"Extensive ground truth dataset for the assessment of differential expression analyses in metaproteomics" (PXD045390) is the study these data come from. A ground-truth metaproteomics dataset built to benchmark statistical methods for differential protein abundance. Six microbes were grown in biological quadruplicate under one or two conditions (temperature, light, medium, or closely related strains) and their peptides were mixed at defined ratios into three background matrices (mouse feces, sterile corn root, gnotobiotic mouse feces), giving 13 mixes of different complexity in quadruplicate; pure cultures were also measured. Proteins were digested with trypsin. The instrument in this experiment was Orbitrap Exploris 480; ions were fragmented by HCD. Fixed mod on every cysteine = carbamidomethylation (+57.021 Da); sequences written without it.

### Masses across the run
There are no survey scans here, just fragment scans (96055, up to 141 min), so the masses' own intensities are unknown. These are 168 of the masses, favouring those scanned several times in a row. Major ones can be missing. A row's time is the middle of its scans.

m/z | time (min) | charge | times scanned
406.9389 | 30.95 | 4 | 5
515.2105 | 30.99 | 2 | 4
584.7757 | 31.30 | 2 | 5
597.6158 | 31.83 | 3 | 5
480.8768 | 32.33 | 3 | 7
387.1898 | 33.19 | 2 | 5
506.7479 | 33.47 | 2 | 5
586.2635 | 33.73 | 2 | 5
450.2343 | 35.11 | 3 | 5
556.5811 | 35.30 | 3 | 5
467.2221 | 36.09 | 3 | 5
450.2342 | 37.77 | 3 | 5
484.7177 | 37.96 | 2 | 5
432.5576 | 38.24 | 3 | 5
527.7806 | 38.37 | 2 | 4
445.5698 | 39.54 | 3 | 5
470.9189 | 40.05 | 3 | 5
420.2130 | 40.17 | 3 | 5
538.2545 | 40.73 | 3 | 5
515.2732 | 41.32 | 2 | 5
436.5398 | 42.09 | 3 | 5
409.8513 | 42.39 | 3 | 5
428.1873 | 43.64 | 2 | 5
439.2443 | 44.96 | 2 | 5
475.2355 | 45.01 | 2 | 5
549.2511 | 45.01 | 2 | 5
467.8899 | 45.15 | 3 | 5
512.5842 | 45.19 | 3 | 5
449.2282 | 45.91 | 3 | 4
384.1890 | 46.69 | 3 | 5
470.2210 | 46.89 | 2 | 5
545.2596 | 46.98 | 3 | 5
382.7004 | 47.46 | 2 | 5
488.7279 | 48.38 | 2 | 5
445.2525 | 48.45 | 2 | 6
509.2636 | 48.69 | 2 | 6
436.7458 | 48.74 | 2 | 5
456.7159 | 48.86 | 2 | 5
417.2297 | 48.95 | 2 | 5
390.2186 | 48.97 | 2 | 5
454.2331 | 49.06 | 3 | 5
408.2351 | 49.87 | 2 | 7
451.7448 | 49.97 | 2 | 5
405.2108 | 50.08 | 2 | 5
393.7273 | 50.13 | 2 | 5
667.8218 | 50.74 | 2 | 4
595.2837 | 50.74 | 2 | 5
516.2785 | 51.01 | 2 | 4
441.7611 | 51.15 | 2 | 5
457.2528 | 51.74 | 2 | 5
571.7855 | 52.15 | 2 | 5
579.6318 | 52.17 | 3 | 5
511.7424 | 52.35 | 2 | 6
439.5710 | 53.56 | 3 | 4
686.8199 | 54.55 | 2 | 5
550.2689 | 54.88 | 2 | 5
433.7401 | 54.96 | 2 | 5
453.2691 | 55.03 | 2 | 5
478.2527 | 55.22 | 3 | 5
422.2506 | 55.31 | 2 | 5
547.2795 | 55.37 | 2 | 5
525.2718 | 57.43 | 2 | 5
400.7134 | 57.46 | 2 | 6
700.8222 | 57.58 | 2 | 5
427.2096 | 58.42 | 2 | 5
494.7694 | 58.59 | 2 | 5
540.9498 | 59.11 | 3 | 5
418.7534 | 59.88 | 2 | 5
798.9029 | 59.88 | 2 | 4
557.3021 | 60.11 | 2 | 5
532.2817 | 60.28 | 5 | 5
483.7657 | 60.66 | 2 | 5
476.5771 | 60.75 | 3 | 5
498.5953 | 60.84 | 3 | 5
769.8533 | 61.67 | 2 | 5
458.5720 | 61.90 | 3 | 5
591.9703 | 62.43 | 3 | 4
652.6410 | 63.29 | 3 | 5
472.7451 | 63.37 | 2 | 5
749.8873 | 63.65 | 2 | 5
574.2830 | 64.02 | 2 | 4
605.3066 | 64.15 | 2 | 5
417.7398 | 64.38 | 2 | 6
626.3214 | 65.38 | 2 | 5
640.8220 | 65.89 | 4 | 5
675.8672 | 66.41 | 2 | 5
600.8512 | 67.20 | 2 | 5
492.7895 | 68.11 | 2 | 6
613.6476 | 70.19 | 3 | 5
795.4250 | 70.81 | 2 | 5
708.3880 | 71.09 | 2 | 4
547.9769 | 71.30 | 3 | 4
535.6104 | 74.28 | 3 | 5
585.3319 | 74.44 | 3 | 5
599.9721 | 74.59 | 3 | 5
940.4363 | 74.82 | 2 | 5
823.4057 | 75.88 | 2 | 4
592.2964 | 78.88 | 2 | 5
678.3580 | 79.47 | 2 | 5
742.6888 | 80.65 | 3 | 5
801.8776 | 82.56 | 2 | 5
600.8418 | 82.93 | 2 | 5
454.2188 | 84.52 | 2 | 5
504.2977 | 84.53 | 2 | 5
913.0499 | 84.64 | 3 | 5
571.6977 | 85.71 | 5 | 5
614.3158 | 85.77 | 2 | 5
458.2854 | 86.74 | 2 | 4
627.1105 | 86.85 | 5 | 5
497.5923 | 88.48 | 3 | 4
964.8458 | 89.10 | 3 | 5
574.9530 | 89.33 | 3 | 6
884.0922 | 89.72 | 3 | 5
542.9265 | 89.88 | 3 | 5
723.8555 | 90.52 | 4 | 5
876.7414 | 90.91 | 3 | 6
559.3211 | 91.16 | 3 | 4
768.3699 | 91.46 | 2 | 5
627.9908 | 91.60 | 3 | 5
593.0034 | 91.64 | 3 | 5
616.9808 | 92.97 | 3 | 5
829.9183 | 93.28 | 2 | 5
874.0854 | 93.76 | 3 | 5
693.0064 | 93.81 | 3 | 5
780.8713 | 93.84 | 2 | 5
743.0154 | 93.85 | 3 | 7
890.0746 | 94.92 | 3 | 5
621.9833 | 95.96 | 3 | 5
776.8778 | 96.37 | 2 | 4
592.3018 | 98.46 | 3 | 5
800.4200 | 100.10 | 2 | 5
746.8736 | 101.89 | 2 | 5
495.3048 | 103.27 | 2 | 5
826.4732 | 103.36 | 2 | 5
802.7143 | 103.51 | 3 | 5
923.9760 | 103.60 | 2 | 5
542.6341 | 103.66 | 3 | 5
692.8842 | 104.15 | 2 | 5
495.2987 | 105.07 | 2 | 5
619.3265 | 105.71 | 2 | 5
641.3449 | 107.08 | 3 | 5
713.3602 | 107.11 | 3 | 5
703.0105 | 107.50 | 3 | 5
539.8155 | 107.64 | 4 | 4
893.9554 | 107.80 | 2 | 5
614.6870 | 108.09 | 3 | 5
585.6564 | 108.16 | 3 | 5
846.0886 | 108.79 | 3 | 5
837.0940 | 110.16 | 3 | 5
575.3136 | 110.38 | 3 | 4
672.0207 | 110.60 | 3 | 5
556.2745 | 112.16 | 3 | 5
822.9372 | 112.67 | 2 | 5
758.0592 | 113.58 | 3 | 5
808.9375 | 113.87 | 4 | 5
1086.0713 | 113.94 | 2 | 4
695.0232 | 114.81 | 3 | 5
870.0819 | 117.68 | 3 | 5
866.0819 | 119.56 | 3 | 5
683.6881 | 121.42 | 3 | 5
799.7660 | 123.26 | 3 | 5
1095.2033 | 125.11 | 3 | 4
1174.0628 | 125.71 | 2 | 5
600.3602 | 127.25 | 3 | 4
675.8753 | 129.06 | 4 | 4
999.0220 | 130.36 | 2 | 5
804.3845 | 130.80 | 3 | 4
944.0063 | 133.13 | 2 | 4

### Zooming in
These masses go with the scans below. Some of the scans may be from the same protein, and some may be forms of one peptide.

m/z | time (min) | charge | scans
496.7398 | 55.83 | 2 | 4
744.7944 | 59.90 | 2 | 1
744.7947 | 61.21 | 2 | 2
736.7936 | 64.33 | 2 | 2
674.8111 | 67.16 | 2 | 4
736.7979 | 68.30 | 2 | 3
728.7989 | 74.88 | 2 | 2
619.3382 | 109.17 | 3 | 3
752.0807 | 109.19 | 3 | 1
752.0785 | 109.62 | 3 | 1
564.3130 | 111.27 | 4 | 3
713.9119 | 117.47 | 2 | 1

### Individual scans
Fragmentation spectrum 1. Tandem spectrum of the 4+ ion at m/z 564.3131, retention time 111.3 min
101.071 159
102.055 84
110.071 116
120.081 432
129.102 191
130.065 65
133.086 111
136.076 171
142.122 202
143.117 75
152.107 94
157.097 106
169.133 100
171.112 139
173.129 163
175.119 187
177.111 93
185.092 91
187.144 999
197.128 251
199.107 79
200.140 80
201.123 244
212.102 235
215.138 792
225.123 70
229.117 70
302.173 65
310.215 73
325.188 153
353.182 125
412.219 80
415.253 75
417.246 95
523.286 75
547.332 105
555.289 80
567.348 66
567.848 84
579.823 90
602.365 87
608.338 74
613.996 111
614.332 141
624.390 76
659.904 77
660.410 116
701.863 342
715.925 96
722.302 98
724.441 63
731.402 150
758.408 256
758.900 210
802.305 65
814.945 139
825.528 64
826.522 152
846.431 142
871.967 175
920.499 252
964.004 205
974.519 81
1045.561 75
Peptide: LTISPNLLDELAKDEGKLER
Confidence: almost certain
Assigned peaks:
a2: 187.144
b2: 215.138
y12^2: 701.863
y13^2: 758.408
y16^2: 920.499
b2-18: 197.128
int(IS): 201.123
int(PN): 212.102
y17^2: 964.004
y1: 175.119
y15^2: 871.967
int(IS-28): 173.129
int(PNL): 325.188
y6: 731.402
y7: 846.431
y16^3 isotope: 614.332
y14^2: 814.945
y16^3: 613.996
int(SP-28): 157.097
y3: 417.246
int(SP): 185.092
y10^2: 579.823
y5: 602.365
immonium E: 102.055
y8: 974.519
int(AK): 200.140
int(ISPN): 412.219
y9: 1045.561
b4: 415.253
y9^2: 523.286
b6-18: 608.338
b3-18: 310.215
int(LD): 229.117
int(TIS): 302.173

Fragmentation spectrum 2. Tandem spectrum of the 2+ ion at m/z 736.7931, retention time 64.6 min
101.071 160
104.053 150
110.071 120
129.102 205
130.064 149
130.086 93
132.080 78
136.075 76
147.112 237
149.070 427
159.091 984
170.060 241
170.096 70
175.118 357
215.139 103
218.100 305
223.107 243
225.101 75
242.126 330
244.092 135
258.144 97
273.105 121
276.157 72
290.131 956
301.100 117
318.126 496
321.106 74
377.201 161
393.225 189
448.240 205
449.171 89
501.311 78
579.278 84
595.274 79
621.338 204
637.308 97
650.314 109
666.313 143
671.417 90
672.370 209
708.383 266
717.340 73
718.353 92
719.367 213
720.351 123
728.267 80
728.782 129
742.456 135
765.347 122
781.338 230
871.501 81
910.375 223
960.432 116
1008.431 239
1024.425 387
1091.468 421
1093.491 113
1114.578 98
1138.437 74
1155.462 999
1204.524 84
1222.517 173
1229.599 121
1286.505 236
Peptide: WMMNEDAM[+15.9949]ATEK
Confidence: almost certain
Assigned peaks:
y10: 1155.462
immonium W: 159.091
a2: 290.131
b2: 318.126
y10-64: 1091.468
y9: 1024.425
y1: 147.112
y11: 1286.505
y7: 781.338
y8: 910.375
y1-18: 129.102
y4: 448.240
y3: 377.201
immonium M: 104.053
y6: 666.313
int(NE): 244.092
y2-18: 258.144
y1-17: 130.086
b3: 449.171
y5: 595.274
y10-17: 1138.437
y7-64: 717.340
y2: 276.157
Another precursor seems to contribute: GANDDQEAGINIVR (2+, m/z 736.36): y1 175.118, y4 501.311, y6 671.417, y7 742.456, y8 871.501, y10 1114.578

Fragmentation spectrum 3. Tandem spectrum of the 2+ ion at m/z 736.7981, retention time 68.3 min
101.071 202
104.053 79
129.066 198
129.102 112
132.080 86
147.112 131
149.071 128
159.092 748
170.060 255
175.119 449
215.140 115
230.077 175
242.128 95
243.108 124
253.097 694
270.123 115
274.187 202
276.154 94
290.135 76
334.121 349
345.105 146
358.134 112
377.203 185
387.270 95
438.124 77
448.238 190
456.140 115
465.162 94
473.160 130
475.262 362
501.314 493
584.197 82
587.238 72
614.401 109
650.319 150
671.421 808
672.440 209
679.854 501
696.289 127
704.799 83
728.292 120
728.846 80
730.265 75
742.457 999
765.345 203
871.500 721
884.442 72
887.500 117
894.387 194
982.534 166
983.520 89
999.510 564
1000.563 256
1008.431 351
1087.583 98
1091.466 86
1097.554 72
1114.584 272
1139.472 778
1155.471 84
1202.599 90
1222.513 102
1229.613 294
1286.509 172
The same precursor as scan 2, but 4 min later. A modification may sit on another residue here, which would move the fragments between the two sites. The peaks in common include that scan's y1, y2, y3, y4 and y11.
Peptide: WM[+15.9949]MNEDAMATEK
Confidence: almost certain
Assigned peaks:
y10: 1139.472
immonium W: 159.092
y9: 1008.431
b2: 334.121
y7: 765.345
y8: 894.387
y4: 448.238
y3: 377.203
y11: 1286.509
y6: 650.319
y1: 147.112
b2-64: 270.123
y1-18: 129.102
y11-64: 1222.513
b3: 465.162
y2: 276.154
p-64^2: 704.799
immonium M: 104.053
Another precursor seems to contribute: GANDDQEAGINIVR (2+, m/z 736.36): b2 129.066, y1 175.119, b3 243.108, y2 274.187, b4 358.134, y3 387.270, b5 473.160, y4 501.314, y5 614.401, y6 671.421, b7 730.265, y7 742.457, y8 871.500, y10 1114.584, y11 1229.613

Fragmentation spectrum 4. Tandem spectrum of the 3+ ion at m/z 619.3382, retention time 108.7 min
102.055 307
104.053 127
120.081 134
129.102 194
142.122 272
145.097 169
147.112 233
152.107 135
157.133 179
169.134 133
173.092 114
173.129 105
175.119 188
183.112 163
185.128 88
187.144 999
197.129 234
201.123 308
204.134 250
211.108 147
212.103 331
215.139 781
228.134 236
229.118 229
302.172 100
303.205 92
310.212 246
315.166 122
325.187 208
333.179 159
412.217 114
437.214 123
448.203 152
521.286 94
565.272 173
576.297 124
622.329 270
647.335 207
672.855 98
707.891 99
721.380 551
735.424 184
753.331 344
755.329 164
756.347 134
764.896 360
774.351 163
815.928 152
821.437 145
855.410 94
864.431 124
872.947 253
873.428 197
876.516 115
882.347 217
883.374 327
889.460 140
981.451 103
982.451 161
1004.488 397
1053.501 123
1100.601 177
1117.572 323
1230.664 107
Relative to scan 1, the neutral mass is about 398.23 Da lighter. The peaks in common include scan 1's b2. Shifted by that mass: scan 1's y5 to 204.134 (y2 here), y6 to 333.179 (y3 here), y7 to 448.203 (y4 here), y8 to 576.297 (y5 here), y9 to 647.335 (y6 here).
Peptide: LTISPNLLDELAKDEGK
Confidence: almost certain
Assigned peaks:
a2: 187.144
b2: 215.139
y13^2: 721.380
y9: 1004.488
y14^2: 764.896
int(PN): 212.103
y10: 1117.572
int(IS): 201.123
immonium E: 102.055
y2: 204.134
b3-18: 310.212
int(NL): 228.134
b2-18: 197.129
y1: 147.112
int(LD): 229.118
int(PNL): 325.187
y6: 647.335
y1-18: 129.102
int(LA-28): 157.133
int(IS-18): 183.112
y3: 333.179
y4: 448.203
y15^2: 821.437
y8: 889.460
y5: 576.297
y3-18: 315.166
int(ISPN): 412.217
y11: 1230.664
int(IS-28): 173.129
int(TIS): 302.172
y12^2: 672.855
int(LA): 185.128
Another precursor seems to contribute: TAETELEVVEGMQFDR (3+, m/z 618.62): b2 173.092, y1 175.119, y3 437.214, y4 565.272, y6 753.331, b7 774.351, y8 981.451

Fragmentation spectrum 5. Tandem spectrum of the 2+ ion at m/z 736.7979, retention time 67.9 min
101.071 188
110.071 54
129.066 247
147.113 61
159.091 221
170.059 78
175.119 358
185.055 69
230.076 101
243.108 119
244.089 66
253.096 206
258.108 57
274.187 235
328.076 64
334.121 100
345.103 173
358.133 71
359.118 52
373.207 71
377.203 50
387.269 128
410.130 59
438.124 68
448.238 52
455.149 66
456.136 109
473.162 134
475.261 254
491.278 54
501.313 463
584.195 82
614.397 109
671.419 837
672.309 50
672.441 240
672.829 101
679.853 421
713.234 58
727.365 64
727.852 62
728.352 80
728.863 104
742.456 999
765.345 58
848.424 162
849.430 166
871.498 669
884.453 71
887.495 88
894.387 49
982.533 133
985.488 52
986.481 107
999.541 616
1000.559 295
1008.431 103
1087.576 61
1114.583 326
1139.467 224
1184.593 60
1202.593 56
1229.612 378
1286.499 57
The same precursor as scan 3 and at about the same time. Recurring here: that scan's y1, y3, y4, y7, y8, y9, y10 and y11.
Peptide: WM[+15.9949]MNEDAMATEK
Confidence: highly likely
Assigned peaks:
y10: 1139.467
immonium W: 159.091
y9: 1008.431
b2: 334.121
y1: 147.113
y7: 765.345
y11: 1286.499
y4: 448.238
y3: 377.203
y8: 894.387
Another precursor seems to contribute: GANDDQEAGINIVR (2+, m/z 736.36): b2 129.066, y1 175.119, b3 243.108, y2 274.187, b4 358.133, y3 387.269, b5 473.162, y4 501.313, y5 614.397, y6 671.419, y7 742.456, y8 871.498, y10 1114.583, y11 1229.612

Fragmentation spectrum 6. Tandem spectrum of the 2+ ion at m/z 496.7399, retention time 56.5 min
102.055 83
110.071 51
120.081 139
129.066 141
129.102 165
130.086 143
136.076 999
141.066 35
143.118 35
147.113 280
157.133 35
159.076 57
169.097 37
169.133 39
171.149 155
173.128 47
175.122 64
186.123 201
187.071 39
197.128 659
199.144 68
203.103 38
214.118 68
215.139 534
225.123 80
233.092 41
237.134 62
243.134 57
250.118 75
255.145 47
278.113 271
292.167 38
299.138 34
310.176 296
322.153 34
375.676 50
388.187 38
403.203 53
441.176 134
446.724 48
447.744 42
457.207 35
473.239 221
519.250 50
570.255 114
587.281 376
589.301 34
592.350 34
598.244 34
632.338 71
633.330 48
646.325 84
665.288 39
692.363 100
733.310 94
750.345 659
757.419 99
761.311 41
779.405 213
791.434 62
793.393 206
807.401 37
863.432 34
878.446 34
Peptide: EIYNYYK
Confidence: almost certain
Assigned peaks:
immonium Y: 136.076
y5: 750.345
a2: 215.139
y4: 587.281
y2: 310.176
y1: 147.113
int(YN): 278.113
y3: 473.239
y1-18: 129.102
y1-17: 130.086
int(YNY): 441.176
y4-17: 570.255
a1: 102.055
b2-18: 225.123
int(YN-28): 250.118
b2: 243.134
y5^2: 375.676
b5-18: 665.288
y2-18: 292.167
b3-18: 388.187
y6: 863.432
Another precursor seems to contribute: VVFGSVGGGGR (2+, m/z 496.27): b2 199.144, y5 403.203, y7 589.301, y8 646.325, y9 793.393

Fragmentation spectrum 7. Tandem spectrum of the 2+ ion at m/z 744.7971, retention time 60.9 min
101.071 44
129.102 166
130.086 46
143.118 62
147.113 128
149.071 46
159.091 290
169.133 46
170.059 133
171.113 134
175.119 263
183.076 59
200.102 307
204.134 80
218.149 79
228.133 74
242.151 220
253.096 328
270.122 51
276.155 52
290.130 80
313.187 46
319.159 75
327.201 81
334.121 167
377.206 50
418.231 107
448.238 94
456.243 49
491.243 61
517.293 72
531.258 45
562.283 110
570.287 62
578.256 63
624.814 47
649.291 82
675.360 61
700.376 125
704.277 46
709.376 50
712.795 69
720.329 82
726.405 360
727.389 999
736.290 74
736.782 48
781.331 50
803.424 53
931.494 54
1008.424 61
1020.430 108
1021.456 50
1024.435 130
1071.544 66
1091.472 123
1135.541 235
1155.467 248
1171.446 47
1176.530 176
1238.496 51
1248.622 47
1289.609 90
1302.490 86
Against scan 3, the neutral mass is about 16.00 Da heavier. The peaks in common include that scan's b2, y1, y2, y3 and y4. Moved by the same mass: that scan's y7 to 781.331, y9 to 1024.435, y10 to 1155.467, y11 to 1302.490.
Peptide: WM[+15.9949]MNEDAM[+15.9949]ATEK
Confidence: highly likely
Competing matches: WM[+15.9949]M[+15.9949]NEDAMATEK, less likely
Assigned peaks, taking the likeliest candidate:
immonium W: 159.091
y10: 1155.467
b2: 334.121
y1-18: 129.102
y9: 1024.435
y1: 147.113
y10-64: 1091.472
y4: 448.238
y11: 1302.490
y6-17: 649.291
p-17^2: 736.290
p-64^2: 712.795
y5-17: 578.256
y2: 276.155
y11-64: 1238.496
b2-64: 270.122
y3: 377.206
y7: 781.331
y1-17: 130.086
Another precursor seems to contribute: AVALGM[+15.9949]QQIATGDAK (2+, m/z 745.39): b2 171.113, y2 218.149, b3 242.151, y5 491.243, y6 562.283, y8 803.424, y11 1135.541, y12 1248.622

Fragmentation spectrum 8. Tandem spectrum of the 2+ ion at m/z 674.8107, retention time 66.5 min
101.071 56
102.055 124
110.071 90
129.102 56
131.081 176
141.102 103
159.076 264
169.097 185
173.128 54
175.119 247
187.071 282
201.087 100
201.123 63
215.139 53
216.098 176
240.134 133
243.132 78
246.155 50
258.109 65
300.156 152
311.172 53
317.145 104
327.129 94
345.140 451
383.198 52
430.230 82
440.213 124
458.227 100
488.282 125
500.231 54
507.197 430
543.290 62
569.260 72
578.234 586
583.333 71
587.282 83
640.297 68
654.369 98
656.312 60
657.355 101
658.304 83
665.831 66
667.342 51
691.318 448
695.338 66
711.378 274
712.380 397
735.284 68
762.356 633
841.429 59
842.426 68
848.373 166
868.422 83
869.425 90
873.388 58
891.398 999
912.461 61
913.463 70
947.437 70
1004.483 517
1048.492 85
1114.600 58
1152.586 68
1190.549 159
Peptide: SAGEIEALAGCDR
Confidence: almost certain
Assigned peaks:
y8: 891.398
y7: 762.356
y5: 578.234
y9: 1004.483
b4: 345.140
y6: 691.318
y4: 507.197
b2: 159.076
y1: 175.119
a2: 131.081
b3: 216.098
y11: 1190.549
immonium E: 102.055
b5-18: 440.213
a4: 317.145
int(EA): 201.087
b5: 458.227
b4-18: 327.129
b7: 658.304
a5: 430.230
int(EI): 243.132
b6-18: 569.260
b9: 842.426
b7-18: 640.297
int(AGE): 258.109
y8-18: 873.388
int(EI-28): 215.139
Another precursor seems to contribute: GEITVLDNDDTR (2+, m/z 674.32): b2 187.071, b3 300.156, y7 848.373, y8 947.437, y9 1048.492

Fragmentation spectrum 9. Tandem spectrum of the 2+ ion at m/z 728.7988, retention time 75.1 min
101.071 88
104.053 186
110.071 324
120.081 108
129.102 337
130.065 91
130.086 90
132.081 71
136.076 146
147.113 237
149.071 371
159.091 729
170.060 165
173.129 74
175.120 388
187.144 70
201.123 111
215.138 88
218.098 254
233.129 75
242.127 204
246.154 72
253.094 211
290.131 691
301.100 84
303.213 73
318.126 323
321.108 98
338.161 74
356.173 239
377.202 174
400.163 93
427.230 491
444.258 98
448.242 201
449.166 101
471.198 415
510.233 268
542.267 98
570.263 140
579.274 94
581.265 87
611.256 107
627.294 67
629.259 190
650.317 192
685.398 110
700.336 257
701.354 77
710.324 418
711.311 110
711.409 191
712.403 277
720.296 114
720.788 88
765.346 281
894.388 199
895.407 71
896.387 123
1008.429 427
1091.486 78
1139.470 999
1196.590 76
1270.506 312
Compared with scan 2, this peptide measures about 15.99 Da lighter. The peaks in common include that scan's b2, b3, y1, y3 and y4. Moved by the same mass: that scan's y5 to 579.274, y6 to 650.317, y7 to 765.346, y8 to 894.388, y9 to 1008.429.
Peptide: WMMNEDAMATEK
Confidence: almost certain
Assigned peaks:
y10: 1139.470
immonium W: 159.091
a2: 290.131
y9: 1008.429
y1-18: 129.102
b2: 318.126
y11: 1270.506
y7: 765.346
y1: 147.113
y4: 448.242
y8: 894.388
y6: 650.317
immonium M: 104.053
y3: 377.202
b3: 449.166
y5: 579.274
y1-17: 130.086

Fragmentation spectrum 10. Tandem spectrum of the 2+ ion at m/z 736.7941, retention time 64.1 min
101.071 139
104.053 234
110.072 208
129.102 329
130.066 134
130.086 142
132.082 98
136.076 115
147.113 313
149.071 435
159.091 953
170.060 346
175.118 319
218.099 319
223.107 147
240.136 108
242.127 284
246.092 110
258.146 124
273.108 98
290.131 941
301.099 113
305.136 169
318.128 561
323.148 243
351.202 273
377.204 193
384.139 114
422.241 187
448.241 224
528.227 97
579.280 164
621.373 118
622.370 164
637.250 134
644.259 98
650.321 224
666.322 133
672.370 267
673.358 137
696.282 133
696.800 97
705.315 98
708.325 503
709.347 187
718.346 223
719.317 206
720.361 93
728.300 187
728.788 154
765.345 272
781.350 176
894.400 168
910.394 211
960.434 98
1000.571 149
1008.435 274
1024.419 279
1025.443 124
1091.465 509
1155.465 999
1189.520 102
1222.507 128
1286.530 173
The same precursor as scan 2 and at about the same time. A modification may sit on another residue here, which would move the fragments between the two sites. Shared peaks include that scan's b2, y1, y3, y4, y10 and y11.
Peptide: WMM[+15.9949]NEDAMATEK
Confidence: almost certain
Assigned peaks:
y10: 1155.465
immonium W: 159.091
a2: 290.131
b2: 318.128
y10-64: 1091.465
y1-18: 129.102
y1: 147.113
y9: 1008.435
y7: 765.345
immonium M: 104.053
y4: 448.241
y6: 650.321
y3: 377.204
y11: 1286.530
y8: 894.400
y5: 579.280
y1-17: 130.086
y11-64: 1222.507
y2-18: 258.146

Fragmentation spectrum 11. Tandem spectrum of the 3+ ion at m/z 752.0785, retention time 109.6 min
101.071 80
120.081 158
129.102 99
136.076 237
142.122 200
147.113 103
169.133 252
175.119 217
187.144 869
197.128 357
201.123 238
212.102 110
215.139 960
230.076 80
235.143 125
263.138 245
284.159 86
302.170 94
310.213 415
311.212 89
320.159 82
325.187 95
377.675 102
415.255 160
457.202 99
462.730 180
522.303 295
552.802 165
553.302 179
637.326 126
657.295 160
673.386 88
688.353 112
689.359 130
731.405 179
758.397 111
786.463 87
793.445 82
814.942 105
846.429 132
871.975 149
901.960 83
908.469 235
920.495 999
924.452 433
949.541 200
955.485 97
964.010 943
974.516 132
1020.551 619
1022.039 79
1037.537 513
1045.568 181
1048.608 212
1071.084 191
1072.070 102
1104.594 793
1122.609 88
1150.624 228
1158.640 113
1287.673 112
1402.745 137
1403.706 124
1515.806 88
Same neutral mass as scan 1, in a different charge state, but 2 min earlier. Shared peaks include that scan's y7, y8, y9, y13^2, y14^2, y15^2, y16^2 and y17^2.
Peptide: LTISPNLLDELAKDEGKLER
Confidence: almost certain
Assigned peaks:
y16^2: 920.495
b2: 215.139
y17^2: 964.010
a2: 187.144
y18^2: 1020.551
b3-18: 310.213
b2-18: 197.128
int(IS): 201.123
y1: 175.119
b9-18: 949.541
y19^2: 1071.084
y9: 1045.568
int(PNLLD): 553.302
y6: 731.405
b4: 415.255
y15^2: 871.975
y12: 1402.745
y7: 846.429
y8: 974.516
y10: 1158.640
y11: 1287.673
y13^2: 758.397
int(PN): 212.102
y14^2: 814.942
y17-17^2: 955.485
int(PNL): 325.187
int(TIS): 302.170
y13: 1515.806
int(TIS-18): 284.159

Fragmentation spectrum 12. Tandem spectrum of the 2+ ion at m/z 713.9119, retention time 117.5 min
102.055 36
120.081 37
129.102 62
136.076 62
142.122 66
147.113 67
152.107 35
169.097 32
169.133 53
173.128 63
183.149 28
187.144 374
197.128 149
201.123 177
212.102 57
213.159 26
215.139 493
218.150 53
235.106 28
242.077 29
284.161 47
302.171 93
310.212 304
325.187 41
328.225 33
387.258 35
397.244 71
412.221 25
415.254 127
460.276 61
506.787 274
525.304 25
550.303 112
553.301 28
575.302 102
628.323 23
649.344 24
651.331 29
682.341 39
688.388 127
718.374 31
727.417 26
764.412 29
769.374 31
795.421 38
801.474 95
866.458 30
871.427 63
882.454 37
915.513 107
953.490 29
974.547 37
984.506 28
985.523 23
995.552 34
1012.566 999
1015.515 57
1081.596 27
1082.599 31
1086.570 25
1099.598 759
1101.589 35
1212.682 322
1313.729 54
Compared with scan 4, this peptide measures about 429.18 Da lighter. Recurring here: that scan's b2 and y1. Moved by the same mass: scan 4's y6 to 218.150 (y2 here), y8 to 460.276 (y4 here), y9 to 575.302 (y5 here), y10 to 688.388 (y6 here), y11 to 801.474 (y7 here).
Peptide: LTISPNLLDELAK
Confidence: almost certain
Assigned peaks:
y9: 1012.566
y10: 1099.598
b2: 215.139
a2: 187.144
y11: 1212.682
b3-18: 310.212
y9^2: 506.787
y2-17: 201.123
b2-18: 197.128
b4: 415.254
y6: 688.388
y10^2: 550.303
y8: 915.513
y5: 575.302
y7: 801.474
int(TIS): 302.171
b4-18: 397.244
y1: 147.113
y1-18: 129.102
y4: 460.276
int(PN): 212.102
y12: 1313.729
y2: 218.150
int(TIS-18): 284.161
int(PNL): 325.187
int(PNLLDE): 682.341
immonium E: 102.055
a4: 387.258
b3: 328.225
y10-18 isotope: 1082.599
int(PNLLD): 553.301
y10-18: 1081.596
int(ISPN): 412.221

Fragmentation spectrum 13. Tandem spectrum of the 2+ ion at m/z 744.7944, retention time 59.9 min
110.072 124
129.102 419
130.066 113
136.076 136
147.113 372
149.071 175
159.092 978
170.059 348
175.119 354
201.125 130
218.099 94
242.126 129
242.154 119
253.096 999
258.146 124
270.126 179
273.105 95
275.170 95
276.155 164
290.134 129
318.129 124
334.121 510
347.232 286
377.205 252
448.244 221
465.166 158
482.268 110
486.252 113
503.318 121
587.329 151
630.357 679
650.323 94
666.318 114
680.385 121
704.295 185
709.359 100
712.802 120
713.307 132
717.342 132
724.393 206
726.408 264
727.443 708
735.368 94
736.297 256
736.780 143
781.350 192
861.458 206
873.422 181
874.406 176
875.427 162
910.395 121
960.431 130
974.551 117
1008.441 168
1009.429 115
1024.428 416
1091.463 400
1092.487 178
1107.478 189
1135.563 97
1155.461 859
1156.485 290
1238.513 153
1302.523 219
Same precursor as scan 7. Shared peaks include scan 7's b2, y1, y2, y3, y4, y7, y9 and y10.
Peptide: WM[+15.9949]MNEDAM[+15.9949]ATEK
Confidence: highly likely
Competing matches: WMM[+15.9949]NEDAM[+15.9949]ATEK, less likely
Assigned peaks, taking the likeliest candidate:
immonium W: 159.092
y10: 1155.461
b2: 334.121
y1-18: 129.102
y9: 1024.428
y1: 147.113
p-17^2: 736.297
y3: 377.205
y4: 448.244
y11: 1302.523
y7: 781.350
b2-64: 270.126
y2: 276.155
b3: 465.166
y11-64: 1238.513
y7-64: 717.342
p-64^2 isotope: 713.307
y9-64: 960.431
y2-18: 258.146
y8: 910.395
p-64^2: 712.802
y6: 666.318

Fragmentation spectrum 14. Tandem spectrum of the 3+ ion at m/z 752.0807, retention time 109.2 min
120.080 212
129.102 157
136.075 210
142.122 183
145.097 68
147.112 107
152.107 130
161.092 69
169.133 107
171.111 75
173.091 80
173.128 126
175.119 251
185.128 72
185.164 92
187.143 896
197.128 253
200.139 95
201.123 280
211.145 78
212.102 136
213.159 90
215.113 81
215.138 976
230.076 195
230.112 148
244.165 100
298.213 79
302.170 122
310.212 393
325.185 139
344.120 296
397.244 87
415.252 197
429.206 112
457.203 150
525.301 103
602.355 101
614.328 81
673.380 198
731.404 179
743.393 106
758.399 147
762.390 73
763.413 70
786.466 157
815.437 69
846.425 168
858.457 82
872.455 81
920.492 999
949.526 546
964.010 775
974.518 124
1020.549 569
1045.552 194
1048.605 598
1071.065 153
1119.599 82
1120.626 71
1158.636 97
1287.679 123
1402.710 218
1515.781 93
The same neutral mass as scan 1, in a different charge state, but 2 min earlier. Recurring here: that scan's y5, y6, y7, y8, y9, y13^2, y16^2 and y17^2.
Peptide: LTISPNLLDELAKDEGKLER
Confidence: almost certain
Assigned peaks:
y16^2: 920.492
b2: 215.138
a2: 187.143
y17^2: 964.010
y18^2: 1020.549
b9-18: 949.526
b3-18: 310.212
int(IS): 201.123
b2-18: 197.128
y1: 175.119
y12: 1402.710
b4: 415.252
y9: 1045.552
y6: 731.404
y7: 846.425
y19^2: 1071.065
y13^2: 758.399
int(PNL): 325.185
int(PN): 212.102
int(IS-28): 173.128
y8: 974.518
y11: 1287.679
int(TIS): 302.170
y5: 602.355
y10: 1158.636
int(AK): 200.139
y13: 1515.781
b4-18: 397.244
int(LA): 185.128
Another precursor seems to contribute: NDNIVYIGDLIQK (2+, m/z 752.90): y1 147.112, b2 230.076, b3 344.120, b4 457.203, y6 673.380, y7 786.466

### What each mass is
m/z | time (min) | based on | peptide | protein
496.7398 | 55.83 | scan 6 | EIYNYYK | tal
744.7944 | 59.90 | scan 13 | WM[+15.9949]MNEDAM[+15.9949]ATEK (site uncertain) | tal
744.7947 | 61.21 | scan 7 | WM[+15.9949]MNEDAM[+15.9949]ATEK (site uncertain) | tal
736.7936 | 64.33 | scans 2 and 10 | WMMNEDAM[+15.9949]ATEK | tal
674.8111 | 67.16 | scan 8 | SAGEIEALAGCDR | tal
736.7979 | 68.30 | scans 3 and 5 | WM[+15.9949]MNEDAMATEK | tal
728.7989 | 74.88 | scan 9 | WMMNEDAMATEK | tal
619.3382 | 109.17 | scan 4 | LTISPNLLDELAKDEGK | tal
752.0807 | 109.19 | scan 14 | LTISPNLLDELAKDEGKLER | tal
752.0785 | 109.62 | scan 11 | LTISPNLLDELAKDEGKLER | tal
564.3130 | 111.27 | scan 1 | LTISPNLLDELAKDEGKLER | tal
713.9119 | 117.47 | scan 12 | LTISPNLLDELAK | tal

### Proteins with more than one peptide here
- Scans 1, 2, 3, 4, 5, 6, 7, 8, 9, 10, 11, 12, 13 and 14: 6 peptides of Transaldolase (tal, B5ZQY2, Rhizobium leguminosarum). These scans cover residues 207-213, 228-260 and 282-293 of its 321 residues.